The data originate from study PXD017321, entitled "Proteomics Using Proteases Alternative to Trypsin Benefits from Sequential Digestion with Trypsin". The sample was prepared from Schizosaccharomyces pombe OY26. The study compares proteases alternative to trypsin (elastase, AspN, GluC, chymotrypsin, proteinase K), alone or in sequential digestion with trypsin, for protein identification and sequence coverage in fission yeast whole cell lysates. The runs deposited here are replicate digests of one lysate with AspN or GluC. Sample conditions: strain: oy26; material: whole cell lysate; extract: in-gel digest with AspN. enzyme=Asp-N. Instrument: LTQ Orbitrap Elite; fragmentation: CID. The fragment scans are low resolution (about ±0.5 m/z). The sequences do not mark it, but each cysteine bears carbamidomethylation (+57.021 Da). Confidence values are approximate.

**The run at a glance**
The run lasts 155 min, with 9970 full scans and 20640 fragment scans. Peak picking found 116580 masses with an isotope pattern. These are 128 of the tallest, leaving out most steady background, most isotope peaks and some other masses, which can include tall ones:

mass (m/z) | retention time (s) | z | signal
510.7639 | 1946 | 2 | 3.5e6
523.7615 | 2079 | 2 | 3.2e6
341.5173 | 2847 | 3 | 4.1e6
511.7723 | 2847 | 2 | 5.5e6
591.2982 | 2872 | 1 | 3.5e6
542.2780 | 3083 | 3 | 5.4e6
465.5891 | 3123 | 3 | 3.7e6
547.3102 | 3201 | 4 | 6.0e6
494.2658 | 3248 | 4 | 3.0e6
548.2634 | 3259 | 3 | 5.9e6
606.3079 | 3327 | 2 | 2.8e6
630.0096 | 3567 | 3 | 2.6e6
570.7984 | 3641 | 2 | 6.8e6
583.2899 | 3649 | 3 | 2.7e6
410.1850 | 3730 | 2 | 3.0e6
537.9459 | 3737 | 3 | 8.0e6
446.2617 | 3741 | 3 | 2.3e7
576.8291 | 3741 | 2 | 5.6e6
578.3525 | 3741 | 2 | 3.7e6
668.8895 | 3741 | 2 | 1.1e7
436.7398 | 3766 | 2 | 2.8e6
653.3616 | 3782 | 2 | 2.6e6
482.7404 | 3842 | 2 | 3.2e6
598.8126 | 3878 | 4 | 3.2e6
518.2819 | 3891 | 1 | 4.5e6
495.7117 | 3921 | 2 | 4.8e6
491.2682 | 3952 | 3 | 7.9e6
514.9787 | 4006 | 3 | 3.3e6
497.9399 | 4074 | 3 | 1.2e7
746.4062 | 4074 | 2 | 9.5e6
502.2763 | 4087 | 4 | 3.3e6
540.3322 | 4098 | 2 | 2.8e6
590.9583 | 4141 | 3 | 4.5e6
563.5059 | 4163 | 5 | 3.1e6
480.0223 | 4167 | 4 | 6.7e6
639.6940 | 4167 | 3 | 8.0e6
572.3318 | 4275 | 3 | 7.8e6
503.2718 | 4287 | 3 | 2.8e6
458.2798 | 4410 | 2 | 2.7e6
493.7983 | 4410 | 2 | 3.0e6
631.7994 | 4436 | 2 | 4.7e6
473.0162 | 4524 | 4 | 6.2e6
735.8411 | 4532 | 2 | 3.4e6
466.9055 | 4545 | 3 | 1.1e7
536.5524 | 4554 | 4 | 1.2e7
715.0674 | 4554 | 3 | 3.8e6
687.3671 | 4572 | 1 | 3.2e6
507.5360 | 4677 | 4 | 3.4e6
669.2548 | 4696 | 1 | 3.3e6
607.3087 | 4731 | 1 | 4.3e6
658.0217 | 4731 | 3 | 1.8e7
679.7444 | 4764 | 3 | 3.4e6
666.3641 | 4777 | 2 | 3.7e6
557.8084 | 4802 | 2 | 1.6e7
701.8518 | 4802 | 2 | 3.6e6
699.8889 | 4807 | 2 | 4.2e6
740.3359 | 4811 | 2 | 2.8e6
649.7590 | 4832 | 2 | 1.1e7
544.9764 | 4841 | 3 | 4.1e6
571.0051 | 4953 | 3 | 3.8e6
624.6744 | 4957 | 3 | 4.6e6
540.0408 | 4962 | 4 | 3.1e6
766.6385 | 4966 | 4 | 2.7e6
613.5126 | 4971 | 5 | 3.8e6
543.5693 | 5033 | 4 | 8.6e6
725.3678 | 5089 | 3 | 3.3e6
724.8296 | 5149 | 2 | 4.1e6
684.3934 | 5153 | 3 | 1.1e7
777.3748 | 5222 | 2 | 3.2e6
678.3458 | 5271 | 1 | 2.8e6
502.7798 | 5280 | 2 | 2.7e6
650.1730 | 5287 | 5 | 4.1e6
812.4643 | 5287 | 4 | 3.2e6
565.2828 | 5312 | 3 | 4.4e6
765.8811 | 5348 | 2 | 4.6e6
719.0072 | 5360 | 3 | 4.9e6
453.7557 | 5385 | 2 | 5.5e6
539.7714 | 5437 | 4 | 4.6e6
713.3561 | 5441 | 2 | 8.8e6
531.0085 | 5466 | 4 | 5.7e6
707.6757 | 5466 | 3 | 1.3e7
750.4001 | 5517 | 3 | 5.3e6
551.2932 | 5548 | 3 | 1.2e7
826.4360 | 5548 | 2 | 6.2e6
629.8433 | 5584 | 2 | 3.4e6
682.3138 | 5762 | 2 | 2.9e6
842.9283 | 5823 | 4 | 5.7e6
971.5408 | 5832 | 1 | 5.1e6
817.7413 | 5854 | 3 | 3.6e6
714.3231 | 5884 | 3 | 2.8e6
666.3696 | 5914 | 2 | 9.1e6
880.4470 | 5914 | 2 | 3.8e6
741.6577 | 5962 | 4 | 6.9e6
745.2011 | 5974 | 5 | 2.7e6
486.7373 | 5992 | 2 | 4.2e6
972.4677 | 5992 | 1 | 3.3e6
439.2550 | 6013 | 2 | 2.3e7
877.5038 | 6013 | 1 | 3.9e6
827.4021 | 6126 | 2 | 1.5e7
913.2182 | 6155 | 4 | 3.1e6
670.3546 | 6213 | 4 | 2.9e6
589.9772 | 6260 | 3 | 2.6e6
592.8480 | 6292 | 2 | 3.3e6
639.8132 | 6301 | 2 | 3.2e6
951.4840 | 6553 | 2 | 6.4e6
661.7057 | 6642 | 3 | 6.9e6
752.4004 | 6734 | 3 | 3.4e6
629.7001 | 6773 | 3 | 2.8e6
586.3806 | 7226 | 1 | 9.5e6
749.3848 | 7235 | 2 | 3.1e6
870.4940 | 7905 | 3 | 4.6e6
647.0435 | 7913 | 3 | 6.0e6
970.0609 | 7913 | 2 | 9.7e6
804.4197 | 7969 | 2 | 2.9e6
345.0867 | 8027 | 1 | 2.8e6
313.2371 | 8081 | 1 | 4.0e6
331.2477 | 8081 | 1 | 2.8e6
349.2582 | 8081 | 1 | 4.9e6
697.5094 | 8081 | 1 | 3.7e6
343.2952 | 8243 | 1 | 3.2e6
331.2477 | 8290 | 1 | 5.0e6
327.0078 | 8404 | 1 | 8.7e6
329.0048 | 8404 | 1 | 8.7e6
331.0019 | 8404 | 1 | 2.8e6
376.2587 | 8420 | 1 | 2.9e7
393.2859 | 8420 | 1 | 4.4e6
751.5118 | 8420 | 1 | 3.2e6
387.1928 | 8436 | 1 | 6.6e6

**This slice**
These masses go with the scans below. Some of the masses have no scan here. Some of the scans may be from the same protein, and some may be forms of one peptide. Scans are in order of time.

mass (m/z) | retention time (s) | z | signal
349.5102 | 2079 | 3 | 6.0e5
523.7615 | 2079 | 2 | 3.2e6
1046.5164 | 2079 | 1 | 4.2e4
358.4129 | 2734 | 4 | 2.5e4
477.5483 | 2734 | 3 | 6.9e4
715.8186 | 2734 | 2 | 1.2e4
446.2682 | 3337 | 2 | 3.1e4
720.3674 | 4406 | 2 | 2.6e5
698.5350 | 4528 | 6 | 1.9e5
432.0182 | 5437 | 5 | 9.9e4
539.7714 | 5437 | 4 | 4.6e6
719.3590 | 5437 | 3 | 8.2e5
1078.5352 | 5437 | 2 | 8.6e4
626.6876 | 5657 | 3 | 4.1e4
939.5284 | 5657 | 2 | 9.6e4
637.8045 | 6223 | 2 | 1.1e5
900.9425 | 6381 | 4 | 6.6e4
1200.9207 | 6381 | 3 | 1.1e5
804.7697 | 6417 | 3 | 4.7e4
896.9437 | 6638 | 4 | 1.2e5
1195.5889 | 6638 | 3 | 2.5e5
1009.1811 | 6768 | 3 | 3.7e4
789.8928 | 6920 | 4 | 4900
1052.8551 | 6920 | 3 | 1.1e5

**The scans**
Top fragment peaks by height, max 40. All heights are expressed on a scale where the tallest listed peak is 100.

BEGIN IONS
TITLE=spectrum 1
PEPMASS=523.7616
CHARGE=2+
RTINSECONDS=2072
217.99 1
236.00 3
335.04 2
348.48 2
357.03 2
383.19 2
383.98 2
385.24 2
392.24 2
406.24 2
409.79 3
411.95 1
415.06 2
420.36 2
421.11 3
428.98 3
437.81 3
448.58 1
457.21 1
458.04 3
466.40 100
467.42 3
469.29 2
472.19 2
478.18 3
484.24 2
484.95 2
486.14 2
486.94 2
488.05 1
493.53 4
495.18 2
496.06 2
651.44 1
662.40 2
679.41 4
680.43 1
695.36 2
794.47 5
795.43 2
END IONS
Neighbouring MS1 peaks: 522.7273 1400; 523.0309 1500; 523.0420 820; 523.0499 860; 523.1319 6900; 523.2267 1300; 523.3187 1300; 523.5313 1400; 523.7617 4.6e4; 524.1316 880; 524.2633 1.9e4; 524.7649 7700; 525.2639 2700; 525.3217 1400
Fragment annotation: y2 +CG (236.00); y3 +V (335.04); y7^2 (409.79); y8^2 +I (466.40); b6-NH3 (695.36); b7-NH3 (794.47); b7-NH3 isotope (795.43)
Interpretation: DIRRGNVCG (almost certain, 98%)
Source protein: Elongation factor 1-alpha-A (tef101, P0CT53) (or a close relative)

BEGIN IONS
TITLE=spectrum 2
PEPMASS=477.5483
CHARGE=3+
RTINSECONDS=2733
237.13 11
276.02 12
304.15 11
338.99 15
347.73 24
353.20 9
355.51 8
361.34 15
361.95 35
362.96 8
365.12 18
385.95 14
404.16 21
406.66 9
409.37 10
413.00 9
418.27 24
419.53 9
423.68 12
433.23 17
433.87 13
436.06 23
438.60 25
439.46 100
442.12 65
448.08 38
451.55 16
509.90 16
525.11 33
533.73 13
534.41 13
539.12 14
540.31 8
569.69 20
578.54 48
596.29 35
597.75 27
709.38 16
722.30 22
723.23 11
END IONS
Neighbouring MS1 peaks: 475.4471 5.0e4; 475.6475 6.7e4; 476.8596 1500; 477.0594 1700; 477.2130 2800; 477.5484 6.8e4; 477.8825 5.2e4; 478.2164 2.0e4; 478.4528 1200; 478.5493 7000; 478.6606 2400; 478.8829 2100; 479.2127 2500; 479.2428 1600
Fragment annotation: y2 +FA (237.13); y3 +K (365.12); y4 +C (525.11); y5 +A (596.29); y6 +I (709.38); y7^2 +H (423.68); y9^2 +TA (509.90); y10^2 +H (578.54); y11^3 +C (439.46); b2 +DC (276.02); b6 (722.30); b6^2 (361.95); b7^2 +I (418.27); b9^2 +AC (533.73); b10^2 +K (597.75); b11^3 +F (448.08); b7-H2O^2 (409.37); b6 isotope (723.23)
Interpretation: DCHTAHIACKFA (almost certain, 99%)
Source protein: Elongation factor 1-alpha-A (tef101, P0CT53) (or a close relative)

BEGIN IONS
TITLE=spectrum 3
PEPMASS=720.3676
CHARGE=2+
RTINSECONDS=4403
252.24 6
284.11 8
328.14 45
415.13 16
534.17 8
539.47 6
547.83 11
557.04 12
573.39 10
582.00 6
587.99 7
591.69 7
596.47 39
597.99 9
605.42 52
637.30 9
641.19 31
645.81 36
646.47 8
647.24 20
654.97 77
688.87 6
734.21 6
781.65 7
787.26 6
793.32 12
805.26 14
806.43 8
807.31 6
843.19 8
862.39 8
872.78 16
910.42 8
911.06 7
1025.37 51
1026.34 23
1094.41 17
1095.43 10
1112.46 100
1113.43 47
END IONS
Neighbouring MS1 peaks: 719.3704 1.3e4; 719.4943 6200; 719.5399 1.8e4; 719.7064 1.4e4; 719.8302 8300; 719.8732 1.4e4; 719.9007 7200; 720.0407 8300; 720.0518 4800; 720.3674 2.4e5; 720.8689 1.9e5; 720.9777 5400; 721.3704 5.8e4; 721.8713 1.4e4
Fragment annotation: y3 +PVL (328.14); y4 +S (415.13); y8 (793.32); b5 (534.17); b6 +I (647.24); b7 +S (734.21); b8 +A (805.26); b9 +G (862.39); b10 +Y (1025.37); b11 +S (1112.46); b12^2 +P (605.42); b13^2 +V (654.97); b8-H2O (787.26); b11-H2O (1094.41); b8 isotope (806.43); b10 isotope (1026.34); b11 isotope (1113.43)
Interpretation: NHPGQISAGYSPVL (almost certain, 99%)
Source protein: Elongation factor 1-alpha-A (tef101, P0CT53) (or a close relative)

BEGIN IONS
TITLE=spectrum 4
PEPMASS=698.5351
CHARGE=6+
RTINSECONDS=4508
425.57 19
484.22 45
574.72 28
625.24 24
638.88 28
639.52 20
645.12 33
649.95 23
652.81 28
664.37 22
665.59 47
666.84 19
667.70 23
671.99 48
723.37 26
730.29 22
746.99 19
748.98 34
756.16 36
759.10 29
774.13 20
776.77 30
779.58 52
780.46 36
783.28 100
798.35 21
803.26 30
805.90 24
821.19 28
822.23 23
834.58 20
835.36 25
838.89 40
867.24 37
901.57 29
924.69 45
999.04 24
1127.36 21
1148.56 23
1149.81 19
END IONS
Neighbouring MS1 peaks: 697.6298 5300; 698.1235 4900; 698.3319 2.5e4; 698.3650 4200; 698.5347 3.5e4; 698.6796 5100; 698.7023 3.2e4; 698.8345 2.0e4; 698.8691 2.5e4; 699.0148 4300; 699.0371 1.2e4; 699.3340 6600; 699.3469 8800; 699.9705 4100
Fragment annotation: y6 (665.59); y8^2 +SP (425.57); b7 (835.36); b19^2 (1127.36)
Interpretation: DCHTAHIACKFAELIEKIDRRSGKKIEESPKFVKSG selected as M+1 (about even, 60%)
Source protein: Elongation factor 1-alpha-A (tef101, P0CT53) (or a close relative), if the peptide is right

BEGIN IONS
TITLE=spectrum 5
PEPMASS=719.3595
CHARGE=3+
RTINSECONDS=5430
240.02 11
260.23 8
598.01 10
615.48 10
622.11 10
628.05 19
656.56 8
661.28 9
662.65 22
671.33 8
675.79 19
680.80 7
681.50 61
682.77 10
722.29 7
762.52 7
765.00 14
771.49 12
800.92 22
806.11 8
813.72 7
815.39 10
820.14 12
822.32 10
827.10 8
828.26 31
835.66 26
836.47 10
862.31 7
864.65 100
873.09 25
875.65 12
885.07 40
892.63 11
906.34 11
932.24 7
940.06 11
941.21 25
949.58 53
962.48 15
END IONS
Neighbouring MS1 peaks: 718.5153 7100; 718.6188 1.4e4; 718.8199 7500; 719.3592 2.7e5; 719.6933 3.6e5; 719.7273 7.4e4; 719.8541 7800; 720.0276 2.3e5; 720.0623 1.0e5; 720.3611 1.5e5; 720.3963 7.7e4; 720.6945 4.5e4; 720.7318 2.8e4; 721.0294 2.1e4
Against scan 2, the neutral mass is about 725.43 Da heavier. Recurring here: that scan's b6 and b10^2. Shifted by that mass, divided by the ion's charge: that scan's y2 to 962.48 (y8 here), y10^2 to 941.21 (y16^2 here), y11^3 to 681.50 (y17^3 here).
Fragment annotation: y2 +KI (260.23); y5 +LIE (615.48); y7 +AE (815.39); y8 +F (962.48); y11^2 +ACK (661.28); y14^2 +AHI (822.32); y16^2 +HT (941.21); y16^3 (628.05); y17^3 +C (681.50); b6 (722.29); b8 +IA (906.34); b10^2 +CK (598.01); b11^2 +F (671.33); b13^2 +AE (771.49); b14^2 +L (828.26); y16-H2O^2 (932.24); b13-H2O^2 (762.52); b15-H2O^2 (875.65); b16-H2O^2 (940.06)
Interpretation: DCHTAHIACKFAELIEKI (almost certain, 99%)
Source protein: Elongation factor 1-alpha-A (tef101, P0CT53) (or a close relative)

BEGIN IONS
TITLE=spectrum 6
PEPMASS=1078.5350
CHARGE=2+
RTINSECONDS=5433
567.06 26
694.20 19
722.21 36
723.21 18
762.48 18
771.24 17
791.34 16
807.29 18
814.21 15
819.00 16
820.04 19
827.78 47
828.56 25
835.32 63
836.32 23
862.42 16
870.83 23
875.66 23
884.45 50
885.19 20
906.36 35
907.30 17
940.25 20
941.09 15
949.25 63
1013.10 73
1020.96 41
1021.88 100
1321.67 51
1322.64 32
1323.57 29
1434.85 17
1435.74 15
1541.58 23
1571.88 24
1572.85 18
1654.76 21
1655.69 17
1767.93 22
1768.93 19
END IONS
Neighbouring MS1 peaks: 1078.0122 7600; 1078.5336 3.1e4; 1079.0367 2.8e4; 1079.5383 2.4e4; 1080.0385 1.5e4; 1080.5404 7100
The same neutral mass as scan 5, in a different charge state and at about the same time. Recurring here: scan 5's b6, b8 and b14^2.
Fragment annotation: y11 (1321.67); y12 +I (1434.85); y13 +H (1571.88); y17^2 (1020.96); b6 (722.21); b7 +I (835.32); b8 +A (906.36); b13 (1541.58); b14 +L (1654.76); b14^2 (827.78); b15 +I (1767.93); b15^2 (884.45); b16^2 +E (949.25); b17^2 +K (1013.10); b5-H2O (567.06); a6 (694.20); a7 (807.29); b6 isotope (723.21); b7 isotope (836.32); b8 isotope (907.30); y11 isotope (1322.64); y12 isotope (1435.74); y13 isotope (1572.85); b14 isotope (1655.69); b15 isotope (1768.93)
Interpretation: DCHTAHIACKFAELIEKI (almost certain, 99%)
Source protein: Elongation factor 1-alpha-A (tef101, P0CT53) (or a close relative)

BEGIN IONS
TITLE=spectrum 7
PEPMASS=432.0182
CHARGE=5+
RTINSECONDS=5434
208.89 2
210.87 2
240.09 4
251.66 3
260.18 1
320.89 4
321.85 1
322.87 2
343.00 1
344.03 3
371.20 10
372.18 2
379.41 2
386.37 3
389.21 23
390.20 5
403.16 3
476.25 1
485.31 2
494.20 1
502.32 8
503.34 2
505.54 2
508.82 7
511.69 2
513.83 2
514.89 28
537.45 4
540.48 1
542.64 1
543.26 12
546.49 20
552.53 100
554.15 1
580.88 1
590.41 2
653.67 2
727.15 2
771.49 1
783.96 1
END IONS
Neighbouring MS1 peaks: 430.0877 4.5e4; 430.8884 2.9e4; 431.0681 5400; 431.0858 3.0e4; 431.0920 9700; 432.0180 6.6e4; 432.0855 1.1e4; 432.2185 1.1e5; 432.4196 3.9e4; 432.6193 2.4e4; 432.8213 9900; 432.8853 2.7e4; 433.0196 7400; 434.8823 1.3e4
Fragment annotation: y3 +EKI (389.21); y4 +I (502.32); y4^2 (251.66); b13^3 (514.89); b14^3 +L (552.53); y3-H2O (371.20); y3 isotope (390.20); y4 isotope (503.34)
Interpretation: DCHTAHIACKFAELIEKI (highly likely, 90%)
Source protein: Elongation factor 1-alpha-A (tef101, P0CT53) (or a close relative)

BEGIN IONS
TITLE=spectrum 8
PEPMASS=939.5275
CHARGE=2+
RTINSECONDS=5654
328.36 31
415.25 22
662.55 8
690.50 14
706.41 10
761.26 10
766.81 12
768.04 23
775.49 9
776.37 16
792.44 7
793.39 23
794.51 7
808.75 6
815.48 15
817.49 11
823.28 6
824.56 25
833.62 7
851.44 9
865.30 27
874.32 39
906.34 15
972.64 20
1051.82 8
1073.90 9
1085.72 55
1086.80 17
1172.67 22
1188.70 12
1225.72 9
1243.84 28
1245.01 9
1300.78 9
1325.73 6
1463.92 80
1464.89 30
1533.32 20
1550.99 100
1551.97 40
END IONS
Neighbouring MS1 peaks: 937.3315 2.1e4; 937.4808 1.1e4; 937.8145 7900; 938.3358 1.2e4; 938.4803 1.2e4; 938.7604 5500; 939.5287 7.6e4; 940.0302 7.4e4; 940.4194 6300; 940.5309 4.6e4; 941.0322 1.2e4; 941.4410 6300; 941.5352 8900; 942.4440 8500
Relative to scan 3, this peptide measures about 438.32 Da heavier. Recurring here: that scan's y3, y4 and y8. Shifted by that mass: scan 3's b5 to 972.64 (b9 here), b6 to 1085.72 (b10 here), b7 to 1172.67 (b11 here), b8 to 1243.84 (b12 here), b9 to 1300.78 (b13 here).
Fragment annotation: y3 +PVL (328.36); y4 +S (415.25); y7 +AGY (706.41); y8 +S (793.39); y9 +I (906.34); y12 +PGQ (1188.70); y13 +H (1325.73); y16^2 +ILN (833.62); b6 (690.50); b9 +PGQ (972.64); b10 +I (1085.72); b11 +S (1172.67); b12 +A (1243.84); b13 +G (1300.78); b14 +Y (1463.92); b15 +S (1550.99); b17^2 +PV (874.32); y8-H2O (775.49); b12-H2O (1225.72); a6 (662.55); b16^2 or y16-H2O^2 (824.56); y8 isotope (794.51); b10 isotope (1086.80); b12 isotope (1245.01); b14 isotope (1464.89); b15 isotope (1551.97)
Interpretation: VIILNHPGQISAGYSPVL (almost certain, 99%)
Source protein: Elongation factor 1-alpha-A (tef101, P0CT53) (or a close relative)

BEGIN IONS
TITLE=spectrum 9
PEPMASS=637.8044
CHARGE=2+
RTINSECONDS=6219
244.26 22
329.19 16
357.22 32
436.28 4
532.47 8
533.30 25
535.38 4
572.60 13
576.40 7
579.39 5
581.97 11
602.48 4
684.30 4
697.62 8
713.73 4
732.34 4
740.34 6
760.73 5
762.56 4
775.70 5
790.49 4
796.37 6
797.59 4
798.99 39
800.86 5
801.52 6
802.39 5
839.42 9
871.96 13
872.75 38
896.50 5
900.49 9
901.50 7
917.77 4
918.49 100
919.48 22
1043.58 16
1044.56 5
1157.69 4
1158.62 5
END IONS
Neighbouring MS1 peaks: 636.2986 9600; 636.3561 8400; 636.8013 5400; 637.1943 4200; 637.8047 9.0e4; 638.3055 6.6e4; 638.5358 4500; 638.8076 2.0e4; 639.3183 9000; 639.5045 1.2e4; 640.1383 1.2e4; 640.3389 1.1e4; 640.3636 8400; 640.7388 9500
Fragment annotation: y5 (535.38); y9 (918.49); b3 +DAG (244.26); b4 +L (357.22); b8 (740.34); b9 +V (839.42); b10 +G (896.50); b11 +F (1043.58); b12 +N (1157.69); y9-H2O (900.49); a4 (329.19); y9 isotope (919.48); b11 isotope (1044.56)
Interpretation: DAGLPGDNVGFNV (almost certain, 99%)
Source protein: Elongation factor 1-alpha-A (tef101, P0CT53) (or a close relative)

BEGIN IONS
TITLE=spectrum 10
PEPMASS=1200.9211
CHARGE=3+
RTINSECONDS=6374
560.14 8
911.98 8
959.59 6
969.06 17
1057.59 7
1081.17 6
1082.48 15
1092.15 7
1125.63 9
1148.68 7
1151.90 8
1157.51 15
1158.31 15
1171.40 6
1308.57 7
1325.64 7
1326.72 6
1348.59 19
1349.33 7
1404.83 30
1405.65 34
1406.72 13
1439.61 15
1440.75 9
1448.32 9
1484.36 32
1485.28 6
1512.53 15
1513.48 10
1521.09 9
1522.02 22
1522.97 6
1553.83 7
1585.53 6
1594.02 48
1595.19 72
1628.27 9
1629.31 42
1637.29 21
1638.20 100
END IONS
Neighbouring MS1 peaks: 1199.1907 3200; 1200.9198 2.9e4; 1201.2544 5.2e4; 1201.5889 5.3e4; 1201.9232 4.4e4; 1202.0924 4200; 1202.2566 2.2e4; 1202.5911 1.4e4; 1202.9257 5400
Fragment annotation: y13 (1325.64); y14 +N (1439.61); y29^2 (1521.09); b5 (560.14); b17^2 (911.98); b25^2 (1348.59); b26^2 +I (1404.83); b27^2 +S (1448.32); b30^2 +AGY (1594.02); b31^2 +S (1637.29); b31^3 (1092.15); b33^3 +PV (1157.51); y13-NH3 (1308.57); b11-H2O (1171.40); b13-H2O (1405.65); b18-H2O^2 (959.59); b31-H2O^2 (1628.27); b29^2 or y29-H2O^2 (1512.53); y13 isotope (1326.72); b13-H2O isotope (1406.72); y14 isotope (1440.75)
Interpretation: DSKNDPPM[Oxidation]GCASFTAQVIILNHPGQISAGYSPVL (highly likely, 90%)
Source protein: Elongation factor 1-alpha-A (tef101, P0CT53) (or a close relative)

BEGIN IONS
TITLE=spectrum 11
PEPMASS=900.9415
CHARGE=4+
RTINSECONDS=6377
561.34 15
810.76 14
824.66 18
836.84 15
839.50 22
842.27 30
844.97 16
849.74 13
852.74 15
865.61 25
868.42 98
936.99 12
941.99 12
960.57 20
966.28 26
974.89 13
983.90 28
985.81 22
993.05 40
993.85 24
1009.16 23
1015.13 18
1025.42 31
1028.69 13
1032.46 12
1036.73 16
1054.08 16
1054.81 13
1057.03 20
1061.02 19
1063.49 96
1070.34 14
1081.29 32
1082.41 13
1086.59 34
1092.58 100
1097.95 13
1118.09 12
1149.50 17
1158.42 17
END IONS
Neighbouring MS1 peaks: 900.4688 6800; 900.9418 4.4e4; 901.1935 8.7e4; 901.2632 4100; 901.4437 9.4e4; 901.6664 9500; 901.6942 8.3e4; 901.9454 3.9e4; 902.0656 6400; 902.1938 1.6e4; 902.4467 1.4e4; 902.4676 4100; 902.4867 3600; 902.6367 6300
Fragment annotation: b19^2 (1025.42); b26^3 (936.99)
Interpretation: DSKNDPPM[Oxidation]GCASFTAQVIILNHPGQISAGYSPVL (about even, 60%)
Source protein: Elongation factor 1-alpha-A (tef101, P0CT53) (or a close relative), if the peptide is right

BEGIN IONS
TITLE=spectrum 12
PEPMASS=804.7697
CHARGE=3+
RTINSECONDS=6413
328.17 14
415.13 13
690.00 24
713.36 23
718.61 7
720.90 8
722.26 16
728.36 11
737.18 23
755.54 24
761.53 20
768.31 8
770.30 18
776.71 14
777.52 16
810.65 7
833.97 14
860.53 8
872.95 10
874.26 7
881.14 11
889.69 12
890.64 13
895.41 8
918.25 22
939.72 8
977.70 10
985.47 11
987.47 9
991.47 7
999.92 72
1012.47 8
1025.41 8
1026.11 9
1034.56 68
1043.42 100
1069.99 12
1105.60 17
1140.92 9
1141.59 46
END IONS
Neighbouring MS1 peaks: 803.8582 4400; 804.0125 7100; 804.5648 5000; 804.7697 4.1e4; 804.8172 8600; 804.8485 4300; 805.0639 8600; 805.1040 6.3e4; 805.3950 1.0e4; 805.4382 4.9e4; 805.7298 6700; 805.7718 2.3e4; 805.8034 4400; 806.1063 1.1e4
Against scan 8, this peptide measures about 534.25 Da heavier. Recurring here: scan 8's y3 and y4. Shifted by that mass, divided by the ion's charge: scan 8's b17^2 to 1141.59 (b22^2 here).
Fragment annotation: y3 +PVL (328.17); y4 +S (415.13); y10 (1034.56); y15^2 (776.71); y18^2 +VII (939.72); b8 (860.53); b13^2 (690.00); b15^2 +QI (810.65); b17^2 +SA (889.69); b18^2 +G (918.25); b19^2 +Y (999.92); b20^2 +S (1043.42); b22^2 +PV (1141.59)
Interpretation: SFTAQVIILNHPGQISAGYSPVL (highly likely, 90%)
Source protein: Elongation factor 1-alpha-A (tef101, P0CT53) (or a close relative)

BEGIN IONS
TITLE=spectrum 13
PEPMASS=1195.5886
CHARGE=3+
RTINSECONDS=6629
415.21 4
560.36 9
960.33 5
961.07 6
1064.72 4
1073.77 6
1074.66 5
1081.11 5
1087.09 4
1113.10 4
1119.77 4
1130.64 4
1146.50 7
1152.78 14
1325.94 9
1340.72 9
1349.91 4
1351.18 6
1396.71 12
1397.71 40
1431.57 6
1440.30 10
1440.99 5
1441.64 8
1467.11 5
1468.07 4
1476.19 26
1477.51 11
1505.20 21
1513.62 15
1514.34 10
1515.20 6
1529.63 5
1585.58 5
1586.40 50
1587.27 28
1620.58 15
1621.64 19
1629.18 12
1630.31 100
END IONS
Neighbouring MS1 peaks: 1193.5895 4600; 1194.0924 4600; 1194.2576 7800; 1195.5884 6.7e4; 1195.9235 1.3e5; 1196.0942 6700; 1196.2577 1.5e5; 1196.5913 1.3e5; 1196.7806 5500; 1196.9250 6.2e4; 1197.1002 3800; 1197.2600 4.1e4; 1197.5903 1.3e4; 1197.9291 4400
Relative to scan 10, the neutral mass is about 16.00 Da lighter. Shared peaks include that scan's y13. Moved by the same mass, divided by the ion's charge: that scan's b26^2 to 1396.71, b27^2 to 1440.30, b30^2 to 1585.58, b31^2 to 1629.18.
Fragment annotation: y4 (415.21); y13 (1325.94); y26^2 (1351.18); y29^2 +PPM (1513.62); b21^2 (1130.64); b26^2 (1396.71); b27^2 +S (1440.30); b28^2 +A (1476.19); b30^2 +GY (1585.58); b31^2 +S (1629.18); b20-H2O^2 (1064.72); b5 or y5-H2O (560.36)
Interpretation: DSKNDPPMGCASFTAQVIILNHPGQISAGYSPVL (highly likely, 90%)
Source protein: Elongation factor 1-alpha-A (tef101, P0CT53) (or a close relative)

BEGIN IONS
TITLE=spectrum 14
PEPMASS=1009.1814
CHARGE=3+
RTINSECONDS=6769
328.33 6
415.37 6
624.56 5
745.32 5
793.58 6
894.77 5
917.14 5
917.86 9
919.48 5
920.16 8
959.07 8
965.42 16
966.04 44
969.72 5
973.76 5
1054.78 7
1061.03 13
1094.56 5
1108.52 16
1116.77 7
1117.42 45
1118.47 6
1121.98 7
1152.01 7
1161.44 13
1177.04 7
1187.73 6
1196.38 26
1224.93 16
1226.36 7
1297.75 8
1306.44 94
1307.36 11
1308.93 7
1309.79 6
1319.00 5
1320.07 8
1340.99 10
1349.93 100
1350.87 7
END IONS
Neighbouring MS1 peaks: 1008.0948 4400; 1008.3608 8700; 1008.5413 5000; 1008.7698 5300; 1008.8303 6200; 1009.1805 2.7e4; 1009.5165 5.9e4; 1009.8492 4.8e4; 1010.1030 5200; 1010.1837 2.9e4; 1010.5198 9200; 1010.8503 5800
Compared with scan 13, this peptide measures about 559.22 Da lighter. The peaks in common include scan 13's y4. Moved by the same mass, divided by the ion's charge: that scan's b26^2 to 1117.42 (b21^2 here), b28^2 to 1196.38 (b23^2 here), b30^2 to 1306.44 (b25^2 here), b31^2 to 1349.93 (b26^2 here).
Fragment annotation: y3 +PVL (328.33); y4 +S (415.37); y8 (793.58); b17^2 (919.48); b21^2 (1117.42); b23^2 +SA (1196.38); b24^2 +G (1224.93); b25^2 +Y (1306.44); b26^2 +S (1349.93); b18-H2O^2 (959.07); b21-NH3^2 or b21-H2O^2 (1108.52)
Interpretation: PPMGCASFTAQVIILNHPGQISAGYSPVL (highly likely, 90%)
Source protein: Elongation factor 1-alpha-A (tef101, P0CT53) (or a close relative)

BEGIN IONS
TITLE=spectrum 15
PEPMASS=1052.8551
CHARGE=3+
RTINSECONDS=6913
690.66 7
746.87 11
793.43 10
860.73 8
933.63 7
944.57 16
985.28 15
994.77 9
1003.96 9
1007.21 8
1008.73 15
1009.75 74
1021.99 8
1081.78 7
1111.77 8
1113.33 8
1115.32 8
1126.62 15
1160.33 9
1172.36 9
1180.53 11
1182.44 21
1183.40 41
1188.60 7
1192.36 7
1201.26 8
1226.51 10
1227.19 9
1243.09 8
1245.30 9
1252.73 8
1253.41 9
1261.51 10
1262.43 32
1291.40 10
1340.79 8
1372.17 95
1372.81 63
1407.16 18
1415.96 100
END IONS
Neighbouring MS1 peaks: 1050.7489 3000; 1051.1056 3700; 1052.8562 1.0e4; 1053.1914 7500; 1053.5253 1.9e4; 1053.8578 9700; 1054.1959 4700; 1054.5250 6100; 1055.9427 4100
Against scan 14, this peptide measures about 131.02 Da heavier. Shared peaks include that scan's y8. Shifted by that mass, divided by the ion's charge: scan 14's b17^2 to 985.28 (b18^2 here), b21^2 to 1182.44 (b22^2 here).
Fragment annotation: y8 (793.43); y12 (1188.60); y19^2 (1003.96); b18^2 (985.28); b22^2 (1182.44); b23^2 +S (1226.51); y19-H2O^2 (994.77); b12-NH3 (1262.43); b24-H2O^2 (1252.73); b12-H2O or b24^2 (1261.51)
Interpretation: DPPM[Oxidation]GCASFTAQVIILNHPGQISAGYSPVL (about even, 60%)
Source protein: Elongation factor 1-alpha-A (tef101, P0CT53) (or a close relative), if the peptide is right

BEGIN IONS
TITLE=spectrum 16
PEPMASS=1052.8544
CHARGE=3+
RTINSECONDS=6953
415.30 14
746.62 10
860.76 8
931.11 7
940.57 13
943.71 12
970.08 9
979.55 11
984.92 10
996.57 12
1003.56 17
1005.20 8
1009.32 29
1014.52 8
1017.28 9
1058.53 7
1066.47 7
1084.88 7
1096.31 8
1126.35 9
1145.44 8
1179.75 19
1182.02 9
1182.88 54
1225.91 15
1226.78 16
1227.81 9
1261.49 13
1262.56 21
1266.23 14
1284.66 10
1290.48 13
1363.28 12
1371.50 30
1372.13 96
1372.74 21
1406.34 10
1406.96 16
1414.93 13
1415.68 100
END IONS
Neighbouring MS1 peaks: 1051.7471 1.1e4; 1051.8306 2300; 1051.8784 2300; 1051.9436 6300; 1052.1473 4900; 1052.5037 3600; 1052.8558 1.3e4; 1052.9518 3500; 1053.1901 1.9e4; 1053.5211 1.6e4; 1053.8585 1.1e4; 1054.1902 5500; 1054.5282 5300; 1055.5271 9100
Compared with scan 10, the neutral mass is about 444.20 Da lighter. Shifted by that mass, divided by the ion's charge: that scan's b25^2 to 1126.35 (b21^2 here), b26^2 to 1182.88 (b22^2 here), b27^2 to 1225.91 (b23^2 here), b30^2 to 1372.13 (b26^2 here).
Fragment annotation: y4 (415.30); y19^2 (1003.56); b9 (979.55); b18^2 (984.92); b21^2 +PGQ (1126.35); b22^2 +I (1182.88); b23^2 +S (1225.91); b25^2 +AG (1290.48); b26^2 +Y (1372.13); b12-NH3 (1262.56); b27-H2O^2 (1406.34); b12-H2O or b24^2 (1261.49)
Interpretation: DPPM[Oxidation]GCASFTAQVIILNHPGQISAGYSPVL (highly likely, 90%)
Source protein: Elongation factor 1-alpha-A (tef101, P0CT53) (or a close relative)

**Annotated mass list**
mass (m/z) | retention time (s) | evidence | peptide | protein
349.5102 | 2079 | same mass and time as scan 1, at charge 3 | DIRRGNVCG | tef101 (or a close relative)
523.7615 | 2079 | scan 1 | DIRRGNVCG | tef101 (or a close relative)
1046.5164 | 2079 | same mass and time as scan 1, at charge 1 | DIRRGNVCG | tef101 (or a close relative)
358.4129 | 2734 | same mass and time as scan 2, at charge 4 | DCHTAHIACKFA | tef101 (or a close relative)
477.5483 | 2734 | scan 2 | DCHTAHIACKFA | tef101 (or a close relative)
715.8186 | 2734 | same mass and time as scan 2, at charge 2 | DCHTAHIACKFA | tef101 (or a close relative)
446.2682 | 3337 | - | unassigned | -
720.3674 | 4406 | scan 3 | NHPGQISAGYSPVL | tef101 (or a close relative)
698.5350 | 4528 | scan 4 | DCHTAHIACKFAELIEKIDRRSGKKIEESPKFVKSG selected as M+1 (uncertain) | tef101 (or a close relative), if the peptide is right
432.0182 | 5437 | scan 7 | DCHTAHIACKFAELIEKI | tef101 (or a close relative)
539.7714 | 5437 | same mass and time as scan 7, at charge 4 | DCHTAHIACKFAELIEKI | tef101 (or a close relative)
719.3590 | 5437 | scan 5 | DCHTAHIACKFAELIEKI | tef101 (or a close relative)
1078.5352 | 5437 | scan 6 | DCHTAHIACKFAELIEKI | tef101 (or a close relative)
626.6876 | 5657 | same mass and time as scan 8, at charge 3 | VIILNHPGQISAGYSPVL | tef101 (or a close relative)
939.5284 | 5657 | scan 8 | VIILNHPGQISAGYSPVL | tef101 (or a close relative)
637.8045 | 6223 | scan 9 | DAGLPGDNVGFNV | tef101 (or a close relative)
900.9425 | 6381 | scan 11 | DSKNDPPM[Oxidation]GCASFTAQVIILNHPGQISAGYSPVL (uncertain) | tef101 (or a close relative), if the peptide is right
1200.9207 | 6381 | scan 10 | DSKNDPPM[Oxidation]GCASFTAQVIILNHPGQISAGYSPVL | tef101 (or a close relative)
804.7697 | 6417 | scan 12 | SFTAQVIILNHPGQISAGYSPVL | tef101 (or a close relative)
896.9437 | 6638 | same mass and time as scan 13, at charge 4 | DSKNDPPMGCASFTAQVIILNHPGQISAGYSPVL | tef101 (or a close relative)
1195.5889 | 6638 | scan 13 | DSKNDPPMGCASFTAQVIILNHPGQISAGYSPVL | tef101 (or a close relative)
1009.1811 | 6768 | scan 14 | PPMGCASFTAQVIILNHPGQISAGYSPVL | tef101 (or a close relative)
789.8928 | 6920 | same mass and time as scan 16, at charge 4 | DPPM[Oxidation]GCASFTAQVIILNHPGQISAGYSPVL | tef101 (or a close relative)
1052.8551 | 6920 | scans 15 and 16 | DPPM[Oxidation]GCASFTAQVIILNHPGQISAGYSPVL | tef101 (or a close relative)

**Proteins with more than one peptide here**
- Scans 1, 2, 3, 5, 6, 7, 8, 9, 10, 12, 13, 14 and 16: 10 peptides of Elongation factor 1-alpha-A (tef101, P0CT53). These scans cover residues 298-310 and 317-377 of its 460 residues. Each could also come from a close relative. Scans 4, 11 and 15 may belong here too.